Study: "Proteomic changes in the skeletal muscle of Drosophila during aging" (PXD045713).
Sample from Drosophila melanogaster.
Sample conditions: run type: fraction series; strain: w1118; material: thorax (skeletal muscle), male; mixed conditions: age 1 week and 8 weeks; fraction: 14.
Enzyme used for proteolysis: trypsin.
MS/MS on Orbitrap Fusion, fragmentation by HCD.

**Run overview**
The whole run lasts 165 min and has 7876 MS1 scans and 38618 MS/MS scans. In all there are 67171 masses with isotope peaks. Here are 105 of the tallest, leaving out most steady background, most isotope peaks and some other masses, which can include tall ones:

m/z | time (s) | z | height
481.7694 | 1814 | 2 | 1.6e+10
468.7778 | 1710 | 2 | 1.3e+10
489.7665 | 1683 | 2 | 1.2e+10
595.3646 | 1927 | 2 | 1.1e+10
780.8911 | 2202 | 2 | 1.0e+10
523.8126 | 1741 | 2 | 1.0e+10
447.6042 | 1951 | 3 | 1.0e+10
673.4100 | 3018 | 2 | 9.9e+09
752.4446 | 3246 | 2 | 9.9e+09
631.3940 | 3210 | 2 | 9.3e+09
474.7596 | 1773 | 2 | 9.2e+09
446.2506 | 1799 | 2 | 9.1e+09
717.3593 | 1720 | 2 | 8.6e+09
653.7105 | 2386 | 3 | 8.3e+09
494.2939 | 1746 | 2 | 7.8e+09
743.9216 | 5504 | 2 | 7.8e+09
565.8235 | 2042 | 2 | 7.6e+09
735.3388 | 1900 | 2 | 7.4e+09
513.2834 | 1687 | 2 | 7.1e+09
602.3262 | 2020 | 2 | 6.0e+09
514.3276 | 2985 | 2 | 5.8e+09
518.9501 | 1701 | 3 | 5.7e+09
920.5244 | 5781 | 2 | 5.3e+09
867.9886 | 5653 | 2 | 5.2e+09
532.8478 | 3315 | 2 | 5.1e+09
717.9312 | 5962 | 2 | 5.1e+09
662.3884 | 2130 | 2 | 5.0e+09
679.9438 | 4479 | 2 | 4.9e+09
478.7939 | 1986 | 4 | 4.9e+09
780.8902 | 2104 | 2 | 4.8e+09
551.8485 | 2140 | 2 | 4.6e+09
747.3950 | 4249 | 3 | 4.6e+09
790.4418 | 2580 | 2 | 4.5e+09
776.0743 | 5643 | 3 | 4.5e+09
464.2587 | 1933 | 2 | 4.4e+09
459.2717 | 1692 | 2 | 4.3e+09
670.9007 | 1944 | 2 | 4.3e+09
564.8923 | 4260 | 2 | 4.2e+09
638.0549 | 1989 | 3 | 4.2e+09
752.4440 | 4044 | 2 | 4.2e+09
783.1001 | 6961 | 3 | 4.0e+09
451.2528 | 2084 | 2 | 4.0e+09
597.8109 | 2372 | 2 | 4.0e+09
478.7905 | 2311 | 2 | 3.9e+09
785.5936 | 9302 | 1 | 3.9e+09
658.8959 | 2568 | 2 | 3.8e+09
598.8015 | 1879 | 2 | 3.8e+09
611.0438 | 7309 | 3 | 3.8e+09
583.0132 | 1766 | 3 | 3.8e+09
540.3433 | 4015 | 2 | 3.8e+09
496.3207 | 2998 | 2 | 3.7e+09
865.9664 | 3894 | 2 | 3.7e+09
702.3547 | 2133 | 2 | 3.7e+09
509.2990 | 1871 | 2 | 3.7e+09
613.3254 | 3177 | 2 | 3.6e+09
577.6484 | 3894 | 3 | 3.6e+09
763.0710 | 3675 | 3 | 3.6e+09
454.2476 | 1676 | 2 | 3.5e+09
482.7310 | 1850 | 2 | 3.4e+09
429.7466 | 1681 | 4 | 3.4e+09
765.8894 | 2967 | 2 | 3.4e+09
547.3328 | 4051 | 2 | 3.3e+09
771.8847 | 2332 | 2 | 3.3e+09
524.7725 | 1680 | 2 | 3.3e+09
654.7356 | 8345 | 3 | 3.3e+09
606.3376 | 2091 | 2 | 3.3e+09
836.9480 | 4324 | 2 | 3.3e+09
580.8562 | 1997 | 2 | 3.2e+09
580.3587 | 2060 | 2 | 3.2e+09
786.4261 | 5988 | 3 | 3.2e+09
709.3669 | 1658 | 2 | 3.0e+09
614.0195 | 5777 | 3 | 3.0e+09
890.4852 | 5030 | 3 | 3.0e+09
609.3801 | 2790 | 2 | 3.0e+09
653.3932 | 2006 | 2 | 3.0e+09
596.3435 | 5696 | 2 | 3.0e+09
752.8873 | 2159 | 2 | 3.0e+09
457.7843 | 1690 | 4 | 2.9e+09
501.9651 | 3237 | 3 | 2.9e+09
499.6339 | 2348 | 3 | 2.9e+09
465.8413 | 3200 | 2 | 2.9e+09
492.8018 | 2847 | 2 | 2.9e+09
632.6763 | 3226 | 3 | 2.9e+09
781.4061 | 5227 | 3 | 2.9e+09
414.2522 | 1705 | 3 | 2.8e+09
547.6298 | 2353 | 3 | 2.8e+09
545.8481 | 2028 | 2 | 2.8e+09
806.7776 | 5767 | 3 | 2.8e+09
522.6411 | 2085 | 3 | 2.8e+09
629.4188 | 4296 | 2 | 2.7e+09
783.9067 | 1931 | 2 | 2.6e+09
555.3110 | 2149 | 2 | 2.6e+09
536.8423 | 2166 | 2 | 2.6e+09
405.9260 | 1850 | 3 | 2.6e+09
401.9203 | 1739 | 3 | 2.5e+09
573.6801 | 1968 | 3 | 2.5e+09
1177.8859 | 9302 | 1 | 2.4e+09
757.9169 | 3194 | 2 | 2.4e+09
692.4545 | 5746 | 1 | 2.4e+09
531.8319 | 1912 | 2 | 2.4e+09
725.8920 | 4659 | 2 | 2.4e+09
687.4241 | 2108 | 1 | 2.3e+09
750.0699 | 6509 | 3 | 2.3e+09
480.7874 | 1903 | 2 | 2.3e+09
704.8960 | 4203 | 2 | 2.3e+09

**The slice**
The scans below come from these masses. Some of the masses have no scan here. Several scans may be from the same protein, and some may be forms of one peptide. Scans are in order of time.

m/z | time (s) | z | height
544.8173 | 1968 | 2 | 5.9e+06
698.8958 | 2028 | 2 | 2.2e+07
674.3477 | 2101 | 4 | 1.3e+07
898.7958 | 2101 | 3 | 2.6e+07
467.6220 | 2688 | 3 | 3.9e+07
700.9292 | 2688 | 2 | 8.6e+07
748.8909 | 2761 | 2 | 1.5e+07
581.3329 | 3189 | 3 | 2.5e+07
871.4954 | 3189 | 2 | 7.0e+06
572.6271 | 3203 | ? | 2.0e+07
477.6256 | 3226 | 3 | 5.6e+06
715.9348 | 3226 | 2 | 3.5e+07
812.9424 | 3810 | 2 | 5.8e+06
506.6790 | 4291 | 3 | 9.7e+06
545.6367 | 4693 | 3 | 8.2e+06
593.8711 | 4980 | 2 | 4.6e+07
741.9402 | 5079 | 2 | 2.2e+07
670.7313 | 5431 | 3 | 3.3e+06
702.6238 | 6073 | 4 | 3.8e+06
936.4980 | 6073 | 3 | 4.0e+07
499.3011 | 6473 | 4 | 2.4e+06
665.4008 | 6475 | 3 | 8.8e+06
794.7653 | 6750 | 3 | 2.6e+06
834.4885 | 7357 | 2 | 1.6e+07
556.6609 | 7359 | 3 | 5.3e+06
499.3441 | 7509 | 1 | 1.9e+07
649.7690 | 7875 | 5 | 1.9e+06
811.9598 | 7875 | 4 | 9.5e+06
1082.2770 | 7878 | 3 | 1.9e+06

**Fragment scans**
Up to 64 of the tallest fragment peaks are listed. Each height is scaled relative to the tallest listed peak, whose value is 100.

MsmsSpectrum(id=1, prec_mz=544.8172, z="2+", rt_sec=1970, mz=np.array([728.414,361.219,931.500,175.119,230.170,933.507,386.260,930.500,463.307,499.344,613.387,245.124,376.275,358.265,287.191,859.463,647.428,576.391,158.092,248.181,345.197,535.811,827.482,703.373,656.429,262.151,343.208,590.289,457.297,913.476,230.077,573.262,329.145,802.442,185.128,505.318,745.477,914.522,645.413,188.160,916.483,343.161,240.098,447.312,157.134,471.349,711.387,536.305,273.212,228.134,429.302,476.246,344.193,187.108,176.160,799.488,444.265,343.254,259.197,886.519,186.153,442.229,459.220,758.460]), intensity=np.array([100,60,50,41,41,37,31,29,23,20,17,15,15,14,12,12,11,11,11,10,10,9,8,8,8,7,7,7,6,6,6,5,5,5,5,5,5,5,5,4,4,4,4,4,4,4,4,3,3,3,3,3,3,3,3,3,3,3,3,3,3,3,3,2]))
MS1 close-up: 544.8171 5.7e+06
Proposed sequence: [+229.1629]-GVINDVSR
Certainty: very strong
Protein: Sulfotransferase 3, isoform C (St3, A0A0B4KF40)
Marked peaks: {"y1": 175.119, "y2": 262.151, "y3": 361.219, "y4": 476.246, "y5": 590.289, "y6": 703.373, "y7": 802.442, "b1": 287.191, "b2": 386.260, "b3": 499.344, "b4": 613.387, "b5": 728.414, "b6": 827.482, "b7": 914.522, "y1-NH3": 158.092, "y2-NH3": 245.124, "y3-H2O": 343.208, "y3-NH3": 344.193, "y4-NH3": 459.220, "y5-NH3": 573.262, "b5-NH3": 711.387, "a1": 259.197, "a2": 358.265, "a3": 471.349, "a6": 799.488, "a7": 886.519, "prec-H2O^2": 535.811, "prec-NH3^2": 536.305, "VS internal": 187.108, "IN internal": 228.134, "ND internal": 230.077, "NDV internal": 329.145, "IND internal": 343.161, "VIND internal": 442.229, "intact tag": 230.170}

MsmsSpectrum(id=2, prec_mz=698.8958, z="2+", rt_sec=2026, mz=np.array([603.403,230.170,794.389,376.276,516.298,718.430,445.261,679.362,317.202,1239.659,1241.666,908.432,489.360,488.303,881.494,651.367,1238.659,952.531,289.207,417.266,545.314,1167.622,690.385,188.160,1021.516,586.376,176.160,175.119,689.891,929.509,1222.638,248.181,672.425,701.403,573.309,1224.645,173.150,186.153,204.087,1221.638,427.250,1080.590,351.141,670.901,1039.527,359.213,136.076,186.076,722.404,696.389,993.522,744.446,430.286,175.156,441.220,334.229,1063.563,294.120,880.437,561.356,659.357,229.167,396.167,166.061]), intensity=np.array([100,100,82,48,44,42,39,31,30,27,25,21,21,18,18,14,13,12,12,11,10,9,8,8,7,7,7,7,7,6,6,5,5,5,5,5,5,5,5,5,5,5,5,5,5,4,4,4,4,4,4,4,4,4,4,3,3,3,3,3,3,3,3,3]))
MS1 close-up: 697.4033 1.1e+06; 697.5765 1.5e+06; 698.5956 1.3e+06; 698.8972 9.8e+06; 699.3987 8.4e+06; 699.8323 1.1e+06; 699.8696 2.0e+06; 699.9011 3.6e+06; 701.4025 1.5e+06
Proposed sequence: [+229.1629]-SQAYDAVGK[+229.1629]
Certainty: weak
Other possibilities: [+229.1629]-SQYADAVGK[+229.1629] (very weak)
Marked peaks, assuming the first: {"y1": 376.276, "y4": 603.403, "y5": 718.430, "y6": 881.494, "y7": 952.531, "y8": 1080.590, "b1": 317.202, "b2": 445.261, "b3": 516.298, "b4": 679.362, "b5": 794.389, "b8": 1021.516, "y4-NH3": 586.376, "y5-NH3": 701.403, "y8-NH3": 1063.563, "b2-H2O": 427.250, "a1": 289.207, "a2": 417.266, "a3": 488.303, "a4": 651.367, "a8": 993.522, "prec-H2O^2": 689.891, "prec-NH3^2": 690.385, "imm. Y": 136.076, "intact tag": 230.170}

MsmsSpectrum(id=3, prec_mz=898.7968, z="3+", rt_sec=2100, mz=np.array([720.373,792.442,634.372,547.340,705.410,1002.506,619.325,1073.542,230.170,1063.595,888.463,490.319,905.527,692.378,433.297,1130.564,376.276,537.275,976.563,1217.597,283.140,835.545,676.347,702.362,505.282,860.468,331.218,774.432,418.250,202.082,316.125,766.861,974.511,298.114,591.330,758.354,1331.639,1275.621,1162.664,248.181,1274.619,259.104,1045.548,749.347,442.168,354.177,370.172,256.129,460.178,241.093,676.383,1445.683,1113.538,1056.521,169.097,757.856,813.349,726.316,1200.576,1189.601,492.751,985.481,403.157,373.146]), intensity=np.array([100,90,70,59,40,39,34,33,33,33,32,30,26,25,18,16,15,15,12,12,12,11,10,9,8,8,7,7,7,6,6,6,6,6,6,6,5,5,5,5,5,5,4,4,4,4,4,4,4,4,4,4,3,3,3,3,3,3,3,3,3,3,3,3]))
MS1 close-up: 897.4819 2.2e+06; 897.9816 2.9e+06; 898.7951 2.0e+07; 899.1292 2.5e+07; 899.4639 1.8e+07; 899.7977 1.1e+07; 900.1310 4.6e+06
Proposed sequence: [+229.1629]-TSSNTPANAGSGGNSVSAISASGGGK[+229.1629]
Certainty: very strong
Protein: Krueppel target at 95D, isoform A (Pacs, Q9VCE7)
Marked peaks: {"y1": 376.276, "y2": 433.297, "y3": 490.319, "y4": 547.340, "y5": 634.372, "y6": 705.410, "y7": 792.442, "y8": 905.527, "y9": 976.563, "y10": 1063.595, "y11": 1162.664, "b1": 331.218, "b2": 418.250, "b3": 505.282, "b4": 619.325, "b5": 720.373, "b7": 888.463, "b8": 1002.506, "b9": 1073.542, "b10": 1130.564, "b11": 1217.597, "b12": 1274.619, "b13": 1331.639, "b14": 1445.683, "y7-H2O": 774.432, "b5-H2O": 702.362, "b8-NH3": 985.481, "b9-NH3": 1056.521, "b10-NH3": 1113.538, "b11-NH3": 1200.576, "a4": 591.330, "a5": 692.378, "a7": 860.468, "a8": 974.511, "a9": 1045.548, "a11": 1189.601, "PA internal": 169.097, "SN internal": 202.082, "GNS-H2O internal": 241.093, "GNS internal": 259.104, "PAN internal": 283.140, "SGGN internal": 316.125, "PANA internal": 354.177, "intact tag": 230.170, "b12+i": 1275.621}

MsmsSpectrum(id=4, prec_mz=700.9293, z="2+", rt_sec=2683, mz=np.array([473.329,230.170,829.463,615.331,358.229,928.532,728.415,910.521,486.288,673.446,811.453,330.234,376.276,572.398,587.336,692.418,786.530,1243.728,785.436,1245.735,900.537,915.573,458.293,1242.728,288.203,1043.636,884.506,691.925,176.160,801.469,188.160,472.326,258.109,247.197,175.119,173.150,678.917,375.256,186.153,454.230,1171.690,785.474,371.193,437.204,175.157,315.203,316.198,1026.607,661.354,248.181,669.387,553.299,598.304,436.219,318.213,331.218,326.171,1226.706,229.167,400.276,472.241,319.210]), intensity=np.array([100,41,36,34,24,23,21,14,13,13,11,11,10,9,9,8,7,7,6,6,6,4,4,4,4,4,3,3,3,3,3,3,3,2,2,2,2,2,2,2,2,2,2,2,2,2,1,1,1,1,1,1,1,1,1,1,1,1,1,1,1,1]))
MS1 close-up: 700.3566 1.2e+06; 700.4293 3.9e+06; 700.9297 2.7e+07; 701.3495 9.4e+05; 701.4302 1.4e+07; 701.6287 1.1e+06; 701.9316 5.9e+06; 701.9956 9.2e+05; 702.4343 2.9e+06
Proposed sequence: [+229.1629]-QQEITVPK[+229.1629]
Certainty: very strong
Protein: Phosphorylase b kinase regulatory subunit (Phka, M9NDS5)
Marked peaks: {"y1": 376.276, "y2": 473.329, "y3": 572.398, "y4": 673.446, "y5": 786.530, "y6": 915.573, "y6^2": 458.293, "y7": 1043.636, "b1": 358.229, "b2": 486.288, "b3": 615.331, "b4": 728.415, "b5": 829.463, "b6": 928.532, "y7-NH3": 1026.607, "b3-NH3": 598.304, "b5-H2O": 811.453, "b6-H2O": 910.521, "a1": 330.234, "a3": 587.336, "a5": 801.469, "a6": 900.537, "prec-H2O^2": 691.925, "prec-NH3^2": 692.418, "QE internal": 258.109, "QEI internal": 371.193, "QEIT internal": 472.241, "intact tag": 230.170}

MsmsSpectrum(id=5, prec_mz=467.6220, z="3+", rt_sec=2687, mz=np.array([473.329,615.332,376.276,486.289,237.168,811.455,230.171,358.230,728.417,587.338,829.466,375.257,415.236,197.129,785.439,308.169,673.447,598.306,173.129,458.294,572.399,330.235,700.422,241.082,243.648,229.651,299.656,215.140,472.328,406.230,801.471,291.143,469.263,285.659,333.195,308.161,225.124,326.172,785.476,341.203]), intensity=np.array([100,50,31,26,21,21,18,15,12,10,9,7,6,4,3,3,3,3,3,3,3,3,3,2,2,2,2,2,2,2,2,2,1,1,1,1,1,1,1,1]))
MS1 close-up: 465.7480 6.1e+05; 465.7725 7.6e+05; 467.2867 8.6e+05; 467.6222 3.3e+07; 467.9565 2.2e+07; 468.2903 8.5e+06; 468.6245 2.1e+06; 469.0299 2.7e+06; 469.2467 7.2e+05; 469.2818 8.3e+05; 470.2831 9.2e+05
Same neutral mass as scan 4, at another charge and at about the same time. Recurring here: that scan's b3, b4, b5, y1, y2, y3, y4 and y6^2.
Proposed sequence: [+229.1629]-QQEITVPK[+229.1629]
Certainty: very strong
Protein: Phosphorylase b kinase regulatory subunit (Phka, M9NDS5)
Marked peaks: {"y1": 376.276, "y2": 473.329, "y2^2": 237.168, "y3": 572.399, "y4": 673.447, "y6^2": 458.294, "b1": 358.230, "b2": 486.289, "b3": 615.332, "b4": 728.417, "b5": 829.466, "b2-NH3": 469.263, "b3-NH3": 598.306, "b5-H2O": 811.455, "a1": 330.235, "a3": 587.338, "a4": 700.422, "a5": 801.471, "VP internal": 197.129, "IT internal": 215.140, "intact tag": 230.171}

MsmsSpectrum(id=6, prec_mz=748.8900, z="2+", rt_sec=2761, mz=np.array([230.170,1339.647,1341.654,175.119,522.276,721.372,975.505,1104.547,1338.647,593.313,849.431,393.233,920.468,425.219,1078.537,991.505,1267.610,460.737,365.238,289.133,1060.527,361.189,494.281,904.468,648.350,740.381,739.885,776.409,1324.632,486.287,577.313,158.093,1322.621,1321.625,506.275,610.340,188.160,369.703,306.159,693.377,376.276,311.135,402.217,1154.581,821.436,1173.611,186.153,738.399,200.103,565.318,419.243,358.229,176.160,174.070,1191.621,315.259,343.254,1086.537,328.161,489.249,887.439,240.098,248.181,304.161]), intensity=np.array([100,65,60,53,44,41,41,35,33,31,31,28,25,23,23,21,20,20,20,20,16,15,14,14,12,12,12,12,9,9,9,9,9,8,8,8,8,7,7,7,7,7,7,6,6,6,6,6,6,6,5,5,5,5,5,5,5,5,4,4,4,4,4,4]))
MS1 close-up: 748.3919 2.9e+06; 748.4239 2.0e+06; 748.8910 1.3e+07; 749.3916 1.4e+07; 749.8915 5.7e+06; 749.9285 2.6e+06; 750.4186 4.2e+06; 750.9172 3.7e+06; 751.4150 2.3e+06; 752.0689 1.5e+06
Proposed sequence: [+229.1629]-YEAQQAASLMR
Certainty: very strong
Protein: Inositol 1,4,5-trisphosphate receptor (Itpr, P29993)
Marked peaks: {"y1": 175.119, "y2": 306.159, "y3": 419.243, "y4": 506.275, "y5": 577.313, "y6": 648.350, "y7": 776.409, "y8": 904.468, "y9": 975.505, "y10": 1104.547, "b1": 393.233, "b2": 522.276, "b3": 593.313, "b4": 721.372, "b5": 849.431, "b6": 920.468, "b7": 991.505, "b8": 1078.537, "b9": 1191.621, "y1-NH3": 158.093, "y2-NH3": 289.133, "y3-NH3": 402.217, "y4-NH3": 489.249, "y8-NH3": 887.439, "y10-H2O": 1086.537, "b8-H2O": 1060.527, "b9-H2O": 1173.611, "a1": 365.238, "a2": 494.281, "a3": 565.318, "a4": 693.377, "a5": 821.436, "prec-H2O^2": 739.885, "prec-NH3^2": 740.381, "AQ internal": 200.103, "AQQ internal": 328.161, "intact tag": 230.170}

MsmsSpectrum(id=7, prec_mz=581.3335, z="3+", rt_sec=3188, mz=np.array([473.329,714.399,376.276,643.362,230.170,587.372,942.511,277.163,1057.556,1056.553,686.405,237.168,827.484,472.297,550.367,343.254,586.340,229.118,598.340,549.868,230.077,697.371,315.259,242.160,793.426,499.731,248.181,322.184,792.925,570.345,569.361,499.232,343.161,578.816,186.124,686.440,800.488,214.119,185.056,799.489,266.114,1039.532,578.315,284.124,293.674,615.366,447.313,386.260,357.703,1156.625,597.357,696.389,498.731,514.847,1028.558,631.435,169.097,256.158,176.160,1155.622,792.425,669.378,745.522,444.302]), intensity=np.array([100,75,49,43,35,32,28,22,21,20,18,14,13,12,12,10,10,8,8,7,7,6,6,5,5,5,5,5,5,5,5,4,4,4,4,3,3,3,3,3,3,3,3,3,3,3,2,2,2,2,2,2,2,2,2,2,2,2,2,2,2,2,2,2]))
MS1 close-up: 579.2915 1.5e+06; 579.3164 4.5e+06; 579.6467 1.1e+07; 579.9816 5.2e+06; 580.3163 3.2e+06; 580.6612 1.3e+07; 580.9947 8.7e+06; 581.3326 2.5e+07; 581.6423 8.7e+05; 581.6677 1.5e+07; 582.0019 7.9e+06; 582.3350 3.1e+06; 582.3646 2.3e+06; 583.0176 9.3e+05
Proposed sequence: [+229.1629]-IENGALDNVNPK[+229.1629]
Certainty: very strong
Protein: Platelet-activating factor acetylhydrolase IB subunit beta homolog (Paf-AHalpha, Q9VXP4)
Marked peaks: {"y1": 376.276, "y2": 473.329, "y2^2": 237.168, "y3": 587.372, "y4": 686.440, "y5": 800.488, "b1": 343.254, "b2": 472.297, "b3": 586.340, "b4": 643.362, "b5": 714.399, "b6": 827.484, "b7": 942.511, "b8": 1056.553, "b9": 1155.622, "y3-H2O": 569.361, "y3-NH3": 570.345, "b5-H2O": 696.389, "b5-NH3": 697.371, "b8-NH3": 1039.532, "a1": 315.259, "a2": 444.302, "a4": 615.366, "a5": 686.405, "a6": 799.489, "a8": 1028.558, "NV-CO internal": 186.124, "NV internal": 214.119, "LD internal": 229.118, "DN internal": 230.077, "LDN internal": 343.161, "intact tag": 230.170, "b8+i": 1057.556, "b9+i": 1156.625}

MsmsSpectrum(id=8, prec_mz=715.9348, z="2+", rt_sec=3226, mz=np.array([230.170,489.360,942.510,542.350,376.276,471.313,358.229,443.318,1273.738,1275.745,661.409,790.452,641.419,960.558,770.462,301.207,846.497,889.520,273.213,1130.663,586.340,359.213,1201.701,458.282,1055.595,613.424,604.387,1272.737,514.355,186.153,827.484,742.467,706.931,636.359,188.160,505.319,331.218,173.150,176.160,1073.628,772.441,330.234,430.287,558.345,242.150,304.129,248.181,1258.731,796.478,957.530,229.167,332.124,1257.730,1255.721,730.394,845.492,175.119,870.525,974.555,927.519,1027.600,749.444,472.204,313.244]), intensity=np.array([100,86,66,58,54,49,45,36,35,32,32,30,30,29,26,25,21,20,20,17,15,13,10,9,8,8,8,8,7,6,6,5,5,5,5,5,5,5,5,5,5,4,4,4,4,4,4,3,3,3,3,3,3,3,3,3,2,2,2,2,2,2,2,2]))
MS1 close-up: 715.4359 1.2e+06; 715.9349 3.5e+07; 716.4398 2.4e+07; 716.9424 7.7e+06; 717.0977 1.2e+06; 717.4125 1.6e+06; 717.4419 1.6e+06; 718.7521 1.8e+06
Proposed sequence: [+229.1629]-AGIAVEGDIK[+229.1629]
Certainty: very strong
Protein: Phosrestin-2 (Arr1, P15372)
Marked peaks: {"y1": 376.276, "y2": 489.360, "y3": 604.387, "y4": 661.409, "y5": 790.452, "y6": 889.520, "y7": 960.558, "y9": 1130.663, "b1": 301.207, "b2": 358.229, "b3": 471.313, "b4": 542.350, "b5": 641.419, "b6": 770.462, "b7": 827.484, "b8": 942.510, "b9": 1055.595, "y5-H2O": 772.441, "a1": 273.213, "a2": 330.234, "a3": 443.318, "a4": 514.355, "a5": 613.424, "a6": 742.467, "a9": 1027.600, "prec-H2O^2": 706.931, "GIA internal": 242.150, "intact tag": 230.170}

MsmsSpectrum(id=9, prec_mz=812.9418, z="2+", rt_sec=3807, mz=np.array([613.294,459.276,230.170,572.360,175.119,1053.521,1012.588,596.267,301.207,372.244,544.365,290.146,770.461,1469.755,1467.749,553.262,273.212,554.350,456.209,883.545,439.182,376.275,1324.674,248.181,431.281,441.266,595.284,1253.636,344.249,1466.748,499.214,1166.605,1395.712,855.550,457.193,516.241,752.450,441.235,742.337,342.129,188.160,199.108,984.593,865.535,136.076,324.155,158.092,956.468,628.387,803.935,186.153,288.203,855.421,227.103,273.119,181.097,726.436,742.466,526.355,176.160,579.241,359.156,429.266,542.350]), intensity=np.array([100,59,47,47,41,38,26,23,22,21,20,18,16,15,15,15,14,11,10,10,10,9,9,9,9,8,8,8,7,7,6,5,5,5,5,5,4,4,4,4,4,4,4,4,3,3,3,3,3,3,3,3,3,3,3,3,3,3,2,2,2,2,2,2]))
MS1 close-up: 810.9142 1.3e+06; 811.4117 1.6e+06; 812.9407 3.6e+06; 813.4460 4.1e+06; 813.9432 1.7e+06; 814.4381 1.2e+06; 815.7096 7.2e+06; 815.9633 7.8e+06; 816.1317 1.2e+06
Proposed sequence: [+229.1629]-AASLPTLEPPEDR
Certainty: very strong
Protein: Pre-mRNA-splicing factor RBM22 (Dmel\CG14641, Q95RB1)
Marked peaks: {"y1": 175.119, "y2": 290.146, "y4": 516.241, "y5": 613.294, "y6": 742.337, "y7": 855.421, "y8": 956.468, "y9": 1053.521, "y10": 1166.605, "y11": 1253.636, "y12": 1324.674, "b1": 301.207, "b2": 372.244, "b3": 459.276, "b4": 572.360, "b6": 770.461, "b7": 883.545, "b8": 1012.588, "y1-NH3": 158.092, "y2-NH3": 273.119, "y4-NH3": 499.214, "y5-H2O": 595.284, "y5-NH3": 596.267, "b3-H2O": 441.266, "b4-H2O": 554.350, "b6-H2O": 752.450, "b7-H2O": 865.535, "a1": 273.212, "a2": 344.249, "a3": 431.281, "a4": 544.365, "a6": 742.466, "a7": 855.550, "a8": 984.593, "prec-H2O^2": 803.935, "PT-H2O internal": 181.097, "PT internal": 199.108, "EP internal": 227.103, "EPP internal": 324.155, "PED internal": 342.129, "PPED internal": 439.182, "PTLE internal": 441.235, "intact tag": 230.170}

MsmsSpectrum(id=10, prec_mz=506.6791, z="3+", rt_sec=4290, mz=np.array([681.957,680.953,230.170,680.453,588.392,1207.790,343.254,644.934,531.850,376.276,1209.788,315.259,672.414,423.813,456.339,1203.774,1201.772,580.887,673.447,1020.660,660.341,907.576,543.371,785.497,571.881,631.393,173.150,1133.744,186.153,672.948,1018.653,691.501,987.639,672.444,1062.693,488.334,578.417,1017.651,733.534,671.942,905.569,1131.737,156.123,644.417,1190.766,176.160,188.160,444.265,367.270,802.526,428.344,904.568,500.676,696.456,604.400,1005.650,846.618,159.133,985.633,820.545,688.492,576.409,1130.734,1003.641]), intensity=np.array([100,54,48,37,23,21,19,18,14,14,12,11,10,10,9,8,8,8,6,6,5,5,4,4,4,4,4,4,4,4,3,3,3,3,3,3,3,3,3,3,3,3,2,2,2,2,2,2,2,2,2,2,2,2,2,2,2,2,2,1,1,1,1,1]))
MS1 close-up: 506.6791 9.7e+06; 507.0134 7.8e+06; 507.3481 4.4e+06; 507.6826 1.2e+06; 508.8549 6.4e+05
Proposed sequence: [+229.1629]-LLSELK[+229.1629]K[+229.1629]
Certainty: moderate
Other possibilities: [+229.1629]-IISEIK[+229.1629]K[+229.1629] (very weak)
Protein: Actin-related protein 1 (Arp1, P45889)
Marked peaks, assuming the first: {"y1": 376.276, "y2": 733.534, "y2^2": 367.270, "y3": 846.618, "y3^2": 423.813, "y4^2": 488.334, "y5": 1062.693, "y5^2": 531.850, "y6^2": 588.392, "b1": 343.254, "b2": 456.339, "b3": 543.371, "b4": 672.414, "b5": 785.497, "b6^2": 571.881, "a1": 315.259, "a2": 428.344, "a4": 644.417, "prec-H2O^3": 500.676, "intact tag": 230.170}

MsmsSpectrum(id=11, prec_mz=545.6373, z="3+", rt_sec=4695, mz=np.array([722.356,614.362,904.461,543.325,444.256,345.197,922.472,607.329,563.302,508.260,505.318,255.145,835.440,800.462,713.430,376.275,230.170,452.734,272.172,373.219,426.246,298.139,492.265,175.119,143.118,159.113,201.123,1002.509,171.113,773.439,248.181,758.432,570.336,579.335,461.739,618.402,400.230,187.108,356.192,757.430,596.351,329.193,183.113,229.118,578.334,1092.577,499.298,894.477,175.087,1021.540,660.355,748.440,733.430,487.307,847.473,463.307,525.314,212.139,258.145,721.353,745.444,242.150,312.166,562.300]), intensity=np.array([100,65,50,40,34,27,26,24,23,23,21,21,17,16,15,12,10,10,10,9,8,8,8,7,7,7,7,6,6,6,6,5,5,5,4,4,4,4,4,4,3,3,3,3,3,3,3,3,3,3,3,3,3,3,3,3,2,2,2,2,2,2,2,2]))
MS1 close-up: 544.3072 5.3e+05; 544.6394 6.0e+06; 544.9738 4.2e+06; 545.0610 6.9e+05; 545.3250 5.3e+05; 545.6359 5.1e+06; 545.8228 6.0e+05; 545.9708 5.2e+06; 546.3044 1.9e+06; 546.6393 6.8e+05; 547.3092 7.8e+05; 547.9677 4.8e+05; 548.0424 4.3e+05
Proposed sequence: [+229.1629]-DYVDISVAVATPR
Certainty: very strong
Protein: Dihydrolipoyllysine-residue succinyltransferase component of 2-oxoglutarate dehydrogenase complex, mitochondrial (Dlst, Q9VGQ1)
Marked peaks: {"y1": 175.119, "y2": 272.172, "y3": 373.219, "y4": 444.256, "y5": 543.325, "y6": 614.362, "y7": 713.430, "y8": 800.462, "b1": 345.197, "b2": 508.260, "b3": 607.329, "b4": 722.356, "b5": 835.440, "b6": 922.472, "b7": 1021.540, "b8": 1092.577, "y2-NH3": 255.145, "y3-NH3": 356.192, "y4-H2O": 426.246, "y5-H2O": 525.314, "y6-H2O": 596.351, "b6-H2O": 904.461, "a3": 579.335, "a6": 894.477, "VA-CO internal": 143.118, "SV-CO internal": 159.113, "VA internal": 171.113, "IS-H2O internal": 183.113, "SV internal": 187.108, "IS internal": 201.123, "DI internal": 229.118, "AVA internal": 242.150, "SVA internal": 258.145, "intact tag": 230.170}

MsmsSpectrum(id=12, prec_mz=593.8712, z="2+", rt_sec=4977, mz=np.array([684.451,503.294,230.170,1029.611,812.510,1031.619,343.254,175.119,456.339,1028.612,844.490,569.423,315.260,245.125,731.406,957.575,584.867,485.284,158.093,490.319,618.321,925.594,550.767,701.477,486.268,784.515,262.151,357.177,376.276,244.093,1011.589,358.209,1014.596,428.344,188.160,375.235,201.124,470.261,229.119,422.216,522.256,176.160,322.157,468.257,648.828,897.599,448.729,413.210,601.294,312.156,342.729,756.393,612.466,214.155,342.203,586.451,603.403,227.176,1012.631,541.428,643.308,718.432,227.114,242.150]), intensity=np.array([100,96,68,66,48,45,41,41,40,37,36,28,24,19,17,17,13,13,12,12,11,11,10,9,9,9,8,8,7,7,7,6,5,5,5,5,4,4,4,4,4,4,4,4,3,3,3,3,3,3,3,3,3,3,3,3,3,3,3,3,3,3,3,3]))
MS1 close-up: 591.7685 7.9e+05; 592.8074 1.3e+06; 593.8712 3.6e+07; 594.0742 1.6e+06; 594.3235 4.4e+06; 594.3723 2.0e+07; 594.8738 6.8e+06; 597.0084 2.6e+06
Proposed sequence: [+229.1629]-LLLDQLSR
Certainty: very strong
Protein: Krueppel target at 95D, isoform A (Pacs, Q9VCE7)
Marked peaks: {"y1": 175.119, "y2": 262.151, "y3": 375.235, "y4": 503.294, "y5": 618.321, "y6": 731.406, "y7": 844.490, "b1": 343.254, "b2": 456.339, "b3": 569.423, "b4": 684.451, "b5": 812.510, "b6": 925.594, "b7": 1012.631, "y1-NH3": 158.093, "y2-NH3": 245.125, "y3-NH3": 358.209, "y4-H2O": 485.284, "y4-NH3": 486.268, "y5-NH3": 601.294, "a1": 315.260, "a2": 428.344, "a3": 541.428, "a5": 784.515, "a6": 897.599, "prec-H2O^2": 584.867, "LS internal": 201.124, "QL-CO internal": 214.155, "LL internal": 227.176, "LD internal": 229.119, "QL internal": 242.150, "DQ internal": 244.093, "LLD internal": 342.203, "LDQ internal": 357.177, "LLDQ internal": 470.261, "intact tag": 230.170}

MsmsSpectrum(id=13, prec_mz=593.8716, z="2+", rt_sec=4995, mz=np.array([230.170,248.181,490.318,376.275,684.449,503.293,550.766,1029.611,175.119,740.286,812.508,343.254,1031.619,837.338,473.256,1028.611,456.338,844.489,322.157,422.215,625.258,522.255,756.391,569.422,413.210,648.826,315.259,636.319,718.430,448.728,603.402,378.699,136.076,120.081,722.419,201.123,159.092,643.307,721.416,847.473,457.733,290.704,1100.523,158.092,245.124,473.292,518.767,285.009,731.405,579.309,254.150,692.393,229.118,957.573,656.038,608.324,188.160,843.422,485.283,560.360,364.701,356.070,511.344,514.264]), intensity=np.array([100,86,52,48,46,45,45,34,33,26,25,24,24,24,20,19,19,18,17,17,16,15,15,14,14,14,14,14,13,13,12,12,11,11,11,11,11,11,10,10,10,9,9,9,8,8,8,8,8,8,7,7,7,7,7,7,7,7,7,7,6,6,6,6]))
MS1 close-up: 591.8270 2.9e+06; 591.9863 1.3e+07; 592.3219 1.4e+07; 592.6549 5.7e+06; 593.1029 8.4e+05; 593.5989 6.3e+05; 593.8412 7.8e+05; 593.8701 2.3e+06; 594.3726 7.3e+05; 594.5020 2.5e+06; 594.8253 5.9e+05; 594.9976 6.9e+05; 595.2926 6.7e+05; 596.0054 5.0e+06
Same precursor as scan 12 and at about the same time. Recurring here: that scan's b2, b3, b4, b5, y1, y4, y6 and y7.
Proposed sequence: [+229.1629]-LLLDQLSR
Certainty: very strong
Protein: Krueppel target at 95D, isoform A (Pacs, Q9VCE7)
Marked peaks: {"y1": 175.119, "y4": 503.293, "y6": 731.405, "y7": 844.489, "b1": 343.254, "b2": 456.338, "b3": 569.422, "b4": 684.449, "b5": 812.508, "y1-NH3": 158.092, "y2-NH3": 245.124, "y4-H2O": 485.283, "a1": 315.259, "intact tag": 230.170}

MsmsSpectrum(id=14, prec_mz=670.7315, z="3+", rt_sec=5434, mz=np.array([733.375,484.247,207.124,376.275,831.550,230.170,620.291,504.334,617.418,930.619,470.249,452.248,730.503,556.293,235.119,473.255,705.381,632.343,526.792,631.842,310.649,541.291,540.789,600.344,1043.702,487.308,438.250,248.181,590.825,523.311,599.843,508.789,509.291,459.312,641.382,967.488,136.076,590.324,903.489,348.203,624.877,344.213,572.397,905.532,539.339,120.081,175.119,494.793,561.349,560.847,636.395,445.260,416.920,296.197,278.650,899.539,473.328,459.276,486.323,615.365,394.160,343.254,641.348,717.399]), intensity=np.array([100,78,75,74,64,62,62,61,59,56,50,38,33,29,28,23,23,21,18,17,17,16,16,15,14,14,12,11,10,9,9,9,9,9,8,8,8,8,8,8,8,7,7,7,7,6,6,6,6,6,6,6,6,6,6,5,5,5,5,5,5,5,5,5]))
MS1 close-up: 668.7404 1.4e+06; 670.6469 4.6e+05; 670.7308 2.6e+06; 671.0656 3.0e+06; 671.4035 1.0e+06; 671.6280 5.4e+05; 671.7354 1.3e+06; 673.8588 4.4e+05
Proposed sequence: [+229.1629]-NEM[+15.9949]IPHIVTLLQK[+229.1629]
Certainty: very strong
Protein: Unconventional myosin ID (Myo31DF, Q23978)
Marked peaks: {"y1": 376.275, "y2": 504.334, "y3": 617.418, "y4": 730.503, "y5": 831.550, "y6": 930.619, "y7": 1043.702, "b1": 344.213, "b2": 473.255, "b3": 620.291, "b4": 733.375, "b6": 967.488, "b6^2": 484.247, "b7^2": 540.789, "b8^2": 590.324, "y2-H2O": 486.323, "y2-NH3": 487.308, "b3-CH4SO": 556.293, "b6-CH4SO": 903.489, "b9-H2O^2": 631.842, "a2": 445.260, "a4": 705.381, "PH-CO internal": 207.124, "PH internal": 235.119, "IPH internal": 348.203, "intact tag": 230.170, "b7^2+i": 541.291, "b8^2+i": 590.825, "b9-H2O^2+i": 632.343}

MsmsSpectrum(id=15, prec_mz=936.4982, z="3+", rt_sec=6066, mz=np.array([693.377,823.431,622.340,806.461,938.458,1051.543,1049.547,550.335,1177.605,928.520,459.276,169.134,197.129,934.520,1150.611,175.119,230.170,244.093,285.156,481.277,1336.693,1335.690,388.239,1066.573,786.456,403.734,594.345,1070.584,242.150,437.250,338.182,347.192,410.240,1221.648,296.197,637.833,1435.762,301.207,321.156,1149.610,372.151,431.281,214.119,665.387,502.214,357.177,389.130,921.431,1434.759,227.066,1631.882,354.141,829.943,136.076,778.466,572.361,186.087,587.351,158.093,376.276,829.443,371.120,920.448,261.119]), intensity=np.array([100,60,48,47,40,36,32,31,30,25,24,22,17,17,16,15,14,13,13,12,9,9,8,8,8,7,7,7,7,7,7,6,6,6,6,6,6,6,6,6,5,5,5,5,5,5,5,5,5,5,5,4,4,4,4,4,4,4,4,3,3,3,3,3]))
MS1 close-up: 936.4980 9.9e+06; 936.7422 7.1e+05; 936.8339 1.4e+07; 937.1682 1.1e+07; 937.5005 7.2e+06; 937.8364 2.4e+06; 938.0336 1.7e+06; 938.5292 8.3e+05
Proposed sequence: [+229.1629]-ASAYALQDQPVVNAVIDGTDIVYR
Certainty: very strong
Protein: Dihydrolipoyllysine-residue succinyltransferase component of 2-oxoglutarate dehydrogenase complex, mitochondrial (Dlst, Q9VGQ1)
Marked peaks: {"y1": 175.119, "y2": 338.182, "y3": 437.250, "y4": 550.335, "y7": 823.431, "y8": 938.458, "y9": 1051.543, "y10": 1150.611, "y11": 1221.648, "y12": 1335.690, "y13": 1434.759, "b1": 301.207, "b2": 388.239, "b3": 459.276, "b4": 622.340, "b5": 693.377, "b6": 806.461, "b7": 934.520, "b8": 1049.547, "b9": 1177.605, "y1-NH3": 158.093, "y2-NH3": 321.156, "y8-H2O": 920.448, "y8-NH3": 921.431, "a3": 431.281, "a4": 594.345, "a5": 665.387, "a6": 778.466, "a9": 1149.610, "PV-CO internal": 169.134, "NA internal": 186.087, "PV internal": 197.129, "VN internal": 214.119, "LQ internal": 242.150, "QD internal": 244.093, "VNA internal": 285.156, "PVV internal": 296.197, "LQD internal": 357.177, "QDQ internal": 372.151, "DGTD internal": 389.130, "PVVN internal": 410.240, "PVVNA internal": 481.277, "imm. Y": 136.076, "intact tag": 230.170, "y12+i": 1336.693, "y13+i": 1435.762}

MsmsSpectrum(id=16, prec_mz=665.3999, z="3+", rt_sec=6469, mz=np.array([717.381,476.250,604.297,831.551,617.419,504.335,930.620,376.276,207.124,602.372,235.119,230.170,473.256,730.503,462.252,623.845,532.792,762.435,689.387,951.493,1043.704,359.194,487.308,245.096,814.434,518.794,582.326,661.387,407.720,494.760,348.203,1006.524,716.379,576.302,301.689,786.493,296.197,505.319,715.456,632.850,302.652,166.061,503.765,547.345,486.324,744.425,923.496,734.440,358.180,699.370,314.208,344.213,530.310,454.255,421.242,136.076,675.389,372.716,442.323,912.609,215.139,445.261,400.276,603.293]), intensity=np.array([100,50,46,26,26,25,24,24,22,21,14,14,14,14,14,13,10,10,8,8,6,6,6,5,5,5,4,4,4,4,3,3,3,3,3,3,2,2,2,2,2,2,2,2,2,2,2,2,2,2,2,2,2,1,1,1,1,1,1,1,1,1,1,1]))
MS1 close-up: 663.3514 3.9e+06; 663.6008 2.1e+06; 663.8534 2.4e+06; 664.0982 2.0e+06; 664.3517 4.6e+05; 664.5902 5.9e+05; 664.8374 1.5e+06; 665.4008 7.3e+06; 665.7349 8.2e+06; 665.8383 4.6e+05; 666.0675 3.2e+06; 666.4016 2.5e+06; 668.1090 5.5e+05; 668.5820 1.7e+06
Compared with scan 14, the neutral mass is about 15.99 Da lighter. Shared peaks include scan 14's b2, y1, y2, y3, y4, y5, y6 and y7. Shifted by that mass, divided by the ion's charge: that scan's b3 to 604.297, b4 to 717.381, b6 to 951.493, b6^2 to 476.250, b7^2 to 532.792.
Proposed sequence: [+229.1629]-NEMIPHIVTLLQK[+229.1629]
Certainty: very strong
Protein: Unconventional myosin ID (Myo31DF, Q23978)
Marked peaks: {"y1": 376.276, "y2": 504.335, "y3": 617.419, "y4": 730.503, "y5": 831.551, "y6": 930.620, "y7": 1043.704, "b1": 344.213, "b2": 473.256, "b3": 604.297, "b4": 717.381, "b5": 814.434, "b6": 951.493, "b6^2": 476.250, "b7^2": 532.792, "b8^2": 582.326, "b9^2": 632.850, "b10^2": 689.387, "y2-H2O": 486.324, "y2-NH3": 487.308, "y6-H2O": 912.609, "b4-H2O": 699.370, "b9-H2O^2": 623.845, "a2": 445.261, "a3": 576.302, "a6": 923.496, "PH-CO internal": 207.124, "TL internal": 215.139, "PH internal": 235.119, "IVT-H2O internal": 296.197, "IVT internal": 314.208, "IPH internal": 348.203, "intact tag": 230.170}

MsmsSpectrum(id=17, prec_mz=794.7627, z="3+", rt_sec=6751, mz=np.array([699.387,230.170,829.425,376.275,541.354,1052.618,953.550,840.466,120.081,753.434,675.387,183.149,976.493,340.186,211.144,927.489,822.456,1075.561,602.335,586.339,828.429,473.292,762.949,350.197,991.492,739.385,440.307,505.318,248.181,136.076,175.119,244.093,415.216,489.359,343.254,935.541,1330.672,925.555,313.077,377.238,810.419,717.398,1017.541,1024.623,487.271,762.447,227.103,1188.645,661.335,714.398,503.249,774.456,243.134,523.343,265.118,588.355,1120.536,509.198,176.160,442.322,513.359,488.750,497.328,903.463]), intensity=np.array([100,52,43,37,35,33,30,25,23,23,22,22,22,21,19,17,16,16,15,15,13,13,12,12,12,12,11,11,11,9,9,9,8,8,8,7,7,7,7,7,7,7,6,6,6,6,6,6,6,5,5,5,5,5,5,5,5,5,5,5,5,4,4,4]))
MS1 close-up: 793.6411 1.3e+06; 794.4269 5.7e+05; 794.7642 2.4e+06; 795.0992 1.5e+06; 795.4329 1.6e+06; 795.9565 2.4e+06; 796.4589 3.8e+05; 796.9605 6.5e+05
Proposed sequence: [+229.1629]-EAGVQDFVLLDQVSM[+15.9949]EK[+229.1629]
Certainty: very strong
Protein: Unconventional myosin ID (Myo31DF, Q23978)
Marked peaks: {"y1": 376.275, "y2": 505.318, "y4": 739.385, "b3": 487.271, "b4": 586.339, "b5": 714.398, "b6": 829.425, "b7": 976.493, "b8": 1075.561, "b9": 1188.645, "y3-CH4SO": 588.355, "y4-CH4SO": 675.387, "y5-CH4SO": 774.456, "y7-CH4SO": 1017.541, "imm. F": 120.081, "intact tag": 230.170}

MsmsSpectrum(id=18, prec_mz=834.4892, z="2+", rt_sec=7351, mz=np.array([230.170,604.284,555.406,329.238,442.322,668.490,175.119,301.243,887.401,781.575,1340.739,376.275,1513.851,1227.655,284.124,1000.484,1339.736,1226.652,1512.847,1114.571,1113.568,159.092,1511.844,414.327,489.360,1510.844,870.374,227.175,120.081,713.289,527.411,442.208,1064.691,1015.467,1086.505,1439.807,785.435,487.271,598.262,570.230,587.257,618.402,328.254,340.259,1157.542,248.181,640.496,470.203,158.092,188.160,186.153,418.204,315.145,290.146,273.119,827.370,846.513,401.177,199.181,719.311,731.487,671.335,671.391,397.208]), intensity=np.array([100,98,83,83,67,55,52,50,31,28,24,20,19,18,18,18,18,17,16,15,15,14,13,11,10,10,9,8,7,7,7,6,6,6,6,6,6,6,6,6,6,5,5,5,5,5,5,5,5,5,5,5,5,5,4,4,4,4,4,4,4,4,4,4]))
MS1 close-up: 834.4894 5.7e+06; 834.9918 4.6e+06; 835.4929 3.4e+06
Proposed sequence: [+229.1629]-VILILPADWQDR
Certainty: very strong
Protein: Short-chain dehydrogenase/reductase 3 (Dmel\CG13833, Q9VCS2)
Marked peaks: {"y1": 175.119, "y2": 290.146, "y3": 418.204, "y4": 604.284, "y5": 719.311, "y7": 887.401, "y8": 1000.484, "y9": 1113.568, "y10": 1226.652, "y11": 1339.736, "b1": 329.238, "b2": 442.322, "b3": 555.406, "b4": 668.490, "b5": 781.575, "b8": 1064.691, "y1-NH3": 158.092, "y2-NH3": 273.119, "y3-NH3": 401.177, "y4-NH3": 587.257, "y7-NH3": 870.374, "a1": 301.243, "a2": 414.327, "a3": 527.411, "a4": 640.496, "IL-CO internal": 199.181, "IL internal": 227.175, "PAD internal": 284.124, "WQ internal": 315.145, "ILI internal": 340.259, "LPAD internal": 397.208, "PADW internal": 470.203, "PADWQ internal": 598.262, "PADWQD internal": 713.289, "imm. W": 159.092, "intact tag": 230.170, "y9+i": 1114.571, "y10+i": 1227.655, "y11+i": 1340.739}

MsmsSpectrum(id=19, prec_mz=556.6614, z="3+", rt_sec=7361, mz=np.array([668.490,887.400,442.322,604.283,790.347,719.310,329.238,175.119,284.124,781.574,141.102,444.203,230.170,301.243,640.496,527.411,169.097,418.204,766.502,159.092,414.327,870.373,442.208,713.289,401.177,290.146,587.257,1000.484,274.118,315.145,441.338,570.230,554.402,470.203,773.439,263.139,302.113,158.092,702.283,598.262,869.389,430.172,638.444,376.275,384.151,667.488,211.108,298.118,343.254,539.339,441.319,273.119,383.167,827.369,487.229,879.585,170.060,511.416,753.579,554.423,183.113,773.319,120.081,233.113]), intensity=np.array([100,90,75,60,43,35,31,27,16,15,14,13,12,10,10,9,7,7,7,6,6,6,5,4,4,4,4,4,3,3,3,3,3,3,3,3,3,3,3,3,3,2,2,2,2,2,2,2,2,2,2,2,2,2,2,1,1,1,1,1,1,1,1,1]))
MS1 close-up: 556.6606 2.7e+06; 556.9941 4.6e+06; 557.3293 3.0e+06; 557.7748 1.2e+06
Same neutral mass as scan 18, at another charge and at about the same time. The peaks in common include scan 18's b5, y1, y2, y3, y4, y5, y7 and y8.
Proposed sequence: [+229.1629]-VILILPADWQDR
Certainty: very strong
Protein: Short-chain dehydrogenase/reductase 3 (Dmel\CG13833, Q9VCS2)
Marked peaks: {"y1": 175.119, "y2": 290.146, "y3": 418.204, "y4": 604.283, "y5": 719.310, "y6": 790.347, "y7": 887.400, "y7^2": 444.203, "y8": 1000.484, "b1": 329.238, "b2": 442.322, "b4": 668.490, "b5": 781.574, "y1-NH3": 158.092, "y2-NH3": 273.119, "y3-NH3": 401.177, "y4-NH3": 587.257, "y5-NH3": 702.283, "y6-NH3": 773.319, "y7-H2O": 869.389, "y7-NH3": 870.373, "a1": 301.243, "a2": 414.327, "a3": 527.411, "a4": 640.496, "a5": 753.579, "PA-CO internal": 141.102, "PA internal": 169.097, "DW-CO internal": 274.118, "PAD internal": 284.124, "DW internal": 302.113, "WQ internal": 315.145, "DWQ internal": 430.172, "PADW internal": 470.203, "PADWQ internal": 598.262, "PADWQD internal": 713.289, "imm. W": 159.092, "intact tag": 230.170}

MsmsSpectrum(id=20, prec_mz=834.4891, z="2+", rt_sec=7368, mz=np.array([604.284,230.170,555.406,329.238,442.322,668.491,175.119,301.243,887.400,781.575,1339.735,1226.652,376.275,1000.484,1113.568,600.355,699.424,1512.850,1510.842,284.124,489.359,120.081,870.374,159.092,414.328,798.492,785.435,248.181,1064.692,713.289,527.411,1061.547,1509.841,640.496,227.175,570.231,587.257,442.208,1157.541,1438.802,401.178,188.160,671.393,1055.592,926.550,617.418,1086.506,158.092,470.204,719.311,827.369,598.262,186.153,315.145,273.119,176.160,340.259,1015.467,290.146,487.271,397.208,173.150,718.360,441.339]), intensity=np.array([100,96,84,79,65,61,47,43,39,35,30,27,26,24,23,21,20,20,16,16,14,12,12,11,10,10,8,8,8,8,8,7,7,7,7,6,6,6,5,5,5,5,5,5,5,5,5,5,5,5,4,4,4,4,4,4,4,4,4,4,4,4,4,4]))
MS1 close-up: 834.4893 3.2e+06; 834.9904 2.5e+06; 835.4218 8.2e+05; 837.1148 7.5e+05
Same precursor as scan 18 and at about the same time. Shared peaks include that scan's y2, y4, y5, y7, y8, y9, y10 and y11.
Proposed sequence: [+229.1629]-VILILPADWQDR
Certainty: very strong
Protein: Short-chain dehydrogenase/reductase 3 (Dmel\CG13833, Q9VCS2)
Marked peaks: {"y1": 175.119, "y2": 290.146, "y4": 604.284, "y5": 719.311, "y7": 887.400, "y8": 1000.484, "y9": 1113.568, "y10": 1226.652, "y11": 1339.735, "b1": 329.238, "b2": 442.322, "b3": 555.406, "b4": 668.491, "b5": 781.575, "b8": 1064.692, "y1-NH3": 158.092, "y2-NH3": 273.119, "y3-NH3": 401.178, "y4-NH3": 587.257, "y7-NH3": 870.374, "a1": 301.243, "a2": 414.328, "a3": 527.411, "a4": 640.496, "IL internal": 227.175, "PAD internal": 284.124, "WQ internal": 315.145, "ILI internal": 340.259, "LPAD internal": 397.208, "PADW internal": 470.204, "PADWQ internal": 598.262, "PADWQD internal": 713.289, "imm. W": 159.092, "intact tag": 230.170}

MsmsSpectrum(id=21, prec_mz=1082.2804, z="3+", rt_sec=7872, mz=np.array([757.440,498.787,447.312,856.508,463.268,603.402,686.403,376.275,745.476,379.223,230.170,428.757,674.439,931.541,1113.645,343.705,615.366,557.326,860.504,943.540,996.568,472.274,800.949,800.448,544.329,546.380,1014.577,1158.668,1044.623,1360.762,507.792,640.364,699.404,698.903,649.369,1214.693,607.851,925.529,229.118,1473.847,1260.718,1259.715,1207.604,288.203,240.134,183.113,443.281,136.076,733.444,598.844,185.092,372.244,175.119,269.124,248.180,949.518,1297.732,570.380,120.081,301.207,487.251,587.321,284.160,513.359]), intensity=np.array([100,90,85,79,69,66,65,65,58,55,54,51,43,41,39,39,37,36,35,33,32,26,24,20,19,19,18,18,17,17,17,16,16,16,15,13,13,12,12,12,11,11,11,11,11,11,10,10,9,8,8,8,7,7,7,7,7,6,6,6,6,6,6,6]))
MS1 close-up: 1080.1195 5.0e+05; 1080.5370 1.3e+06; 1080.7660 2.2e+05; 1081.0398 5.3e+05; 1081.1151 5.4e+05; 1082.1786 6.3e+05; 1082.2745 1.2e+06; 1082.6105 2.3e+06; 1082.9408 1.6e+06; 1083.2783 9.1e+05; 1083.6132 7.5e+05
Proposed sequence: [+229.1629]-AAATAAAVSAVTTVNATALTTNLADAAGVAK[+229.1629]
Certainty: very strong
Protein: Krueppel target at 95D, isoform A (Pacs, Q9VCE7)
Marked peaks: {"y1": 376.275, "y2": 447.312, "y3": 546.380, "y4": 603.402, "y5": 674.439, "y6": 745.476, "y7": 860.504, "y8": 931.541, "y9": 1044.623, "y10": 1158.668, "y11": 1259.715, "y12": 1360.762, "y13": 1473.847, "b1": 301.207, "b2": 372.244, "b3": 443.281, "b4": 544.329, "b5": 615.366, "b6": 686.403, "b7": 757.440, "b8": 856.508, "b9": 943.540, "b10": 1014.577, "b11": 1113.645, "b12": 1214.693, "b9-H2O": 925.529, "b10-H2O": 996.568, "b13-H2O": 1297.732, "intact tag": 230.170, "y11+i": 1260.718}

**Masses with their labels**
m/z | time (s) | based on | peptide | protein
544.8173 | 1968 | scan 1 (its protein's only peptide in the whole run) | [+229.1629]-GVINDVSR | St3 (rests on one peptide)
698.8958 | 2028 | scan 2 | [+229.1629]-SQAYDAVGK[+229.1629] (uncertain) | -
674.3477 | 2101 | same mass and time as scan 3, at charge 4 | [+229.1629]-TSSNTPANAGSGGNSVSAISASGGGK[+229.1629] | Pacs
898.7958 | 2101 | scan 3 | [+229.1629]-TSSNTPANAGSGGNSVSAISASGGGK[+229.1629] | Pacs
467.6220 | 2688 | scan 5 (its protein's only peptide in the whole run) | [+229.1629]-QQEITVPK[+229.1629] | Phka (rests on one peptide)
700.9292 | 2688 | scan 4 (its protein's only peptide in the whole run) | [+229.1629]-QQEITVPK[+229.1629] | Phka (rests on one peptide)
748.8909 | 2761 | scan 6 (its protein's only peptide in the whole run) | [+229.1629]-YEAQQAASLMR | Itpr (rests on one peptide)
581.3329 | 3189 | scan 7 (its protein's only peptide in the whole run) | [+229.1629]-IENGALDNVNPK[+229.1629] | Paf-AHalpha (rests on one peptide)
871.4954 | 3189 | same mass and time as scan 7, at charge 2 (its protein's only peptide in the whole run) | [+229.1629]-IENGALDNVNPK[+229.1629] | Paf-AHalpha (rests on one peptide)
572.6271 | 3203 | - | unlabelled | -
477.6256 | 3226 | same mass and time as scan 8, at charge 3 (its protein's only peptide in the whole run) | [+229.1629]-AGIAVEGDIK[+229.1629] | Arr1 (rests on one peptide)
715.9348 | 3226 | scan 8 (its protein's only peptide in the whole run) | [+229.1629]-AGIAVEGDIK[+229.1629] | Arr1 (rests on one peptide)
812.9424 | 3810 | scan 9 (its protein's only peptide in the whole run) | [+229.1629]-AASLPTLEPPEDR | Pre-mRNA-splicing factor RBM22 (Q95RB1) (rests on one peptide)
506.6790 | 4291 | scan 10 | [+229.1629]-LLSELK[+229.1629]K[+229.1629] (I or L uncertain) | Arp1
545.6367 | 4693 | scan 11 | [+229.1629]-DYVDISVAVATPR | Dlst
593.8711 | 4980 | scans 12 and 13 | [+229.1629]-LLLDQLSR | Pacs
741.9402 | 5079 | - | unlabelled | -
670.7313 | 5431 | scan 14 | [+229.1629]-NEM[+15.9949]IPHIVTLLQK[+229.1629] | Myo31DF
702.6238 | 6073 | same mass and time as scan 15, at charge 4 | [+229.1629]-ASAYALQDQPVVNAVIDGTDIVYR | Dlst
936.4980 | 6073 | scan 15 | [+229.1629]-ASAYALQDQPVVNAVIDGTDIVYR | Dlst
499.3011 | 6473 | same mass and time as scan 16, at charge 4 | [+229.1629]-NEMIPHIVTLLQK[+229.1629] | Myo31DF
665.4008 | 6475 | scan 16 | [+229.1629]-NEMIPHIVTLLQK[+229.1629] | Myo31DF
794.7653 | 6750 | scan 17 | [+229.1629]-EAGVQDFVLLDQVSM[+15.9949]EK[+229.1629] | Myo31DF
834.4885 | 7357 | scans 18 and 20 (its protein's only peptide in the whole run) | [+229.1629]-VILILPADWQDR | Short-chain dehydrogenase/reductase 3 (Q9VCS2) (rests on one peptide)
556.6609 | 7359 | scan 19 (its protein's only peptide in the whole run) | [+229.1629]-VILILPADWQDR | Short-chain dehydrogenase/reductase 3 (Q9VCS2) (rests on one peptide)
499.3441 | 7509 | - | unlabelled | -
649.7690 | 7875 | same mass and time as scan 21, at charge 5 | [+229.1629]-AAATAAAVSAVTTVNATALTTNLADAAGVAK[+229.1629] | Pacs
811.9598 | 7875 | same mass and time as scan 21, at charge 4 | [+229.1629]-AAATAAAVSAVTTVNATALTTNLADAAGVAK[+229.1629] | Pacs
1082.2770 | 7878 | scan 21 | [+229.1629]-AAATAAAVSAVTTVNATALTTNLADAAGVAK[+229.1629] | Pacs

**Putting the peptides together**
- Scans 3, 12, 13 and 21: 3 peptides of Krueppel target at 95D, isoform A (Pacs, Q9VCE7). These scans cover residues 621-646, 675-682 and 832-862 of its 1175 residues.
- Scans 11 and 15: 2 peptides of Dihydrolipoyllysine-residue succinyltransferase component of 2-oxoglutarate dehydrogenase complex, mitochondrial (Dlst, Q9VGQ1). These scans cover residues 304-340 of its 468 residues.
- Scans 14, 16 and 17: 2 peptides of Unconventional myosin ID (Myo31DF, Q23978). These scans cover residues 6-22 and 690-702 of its 1011 residues.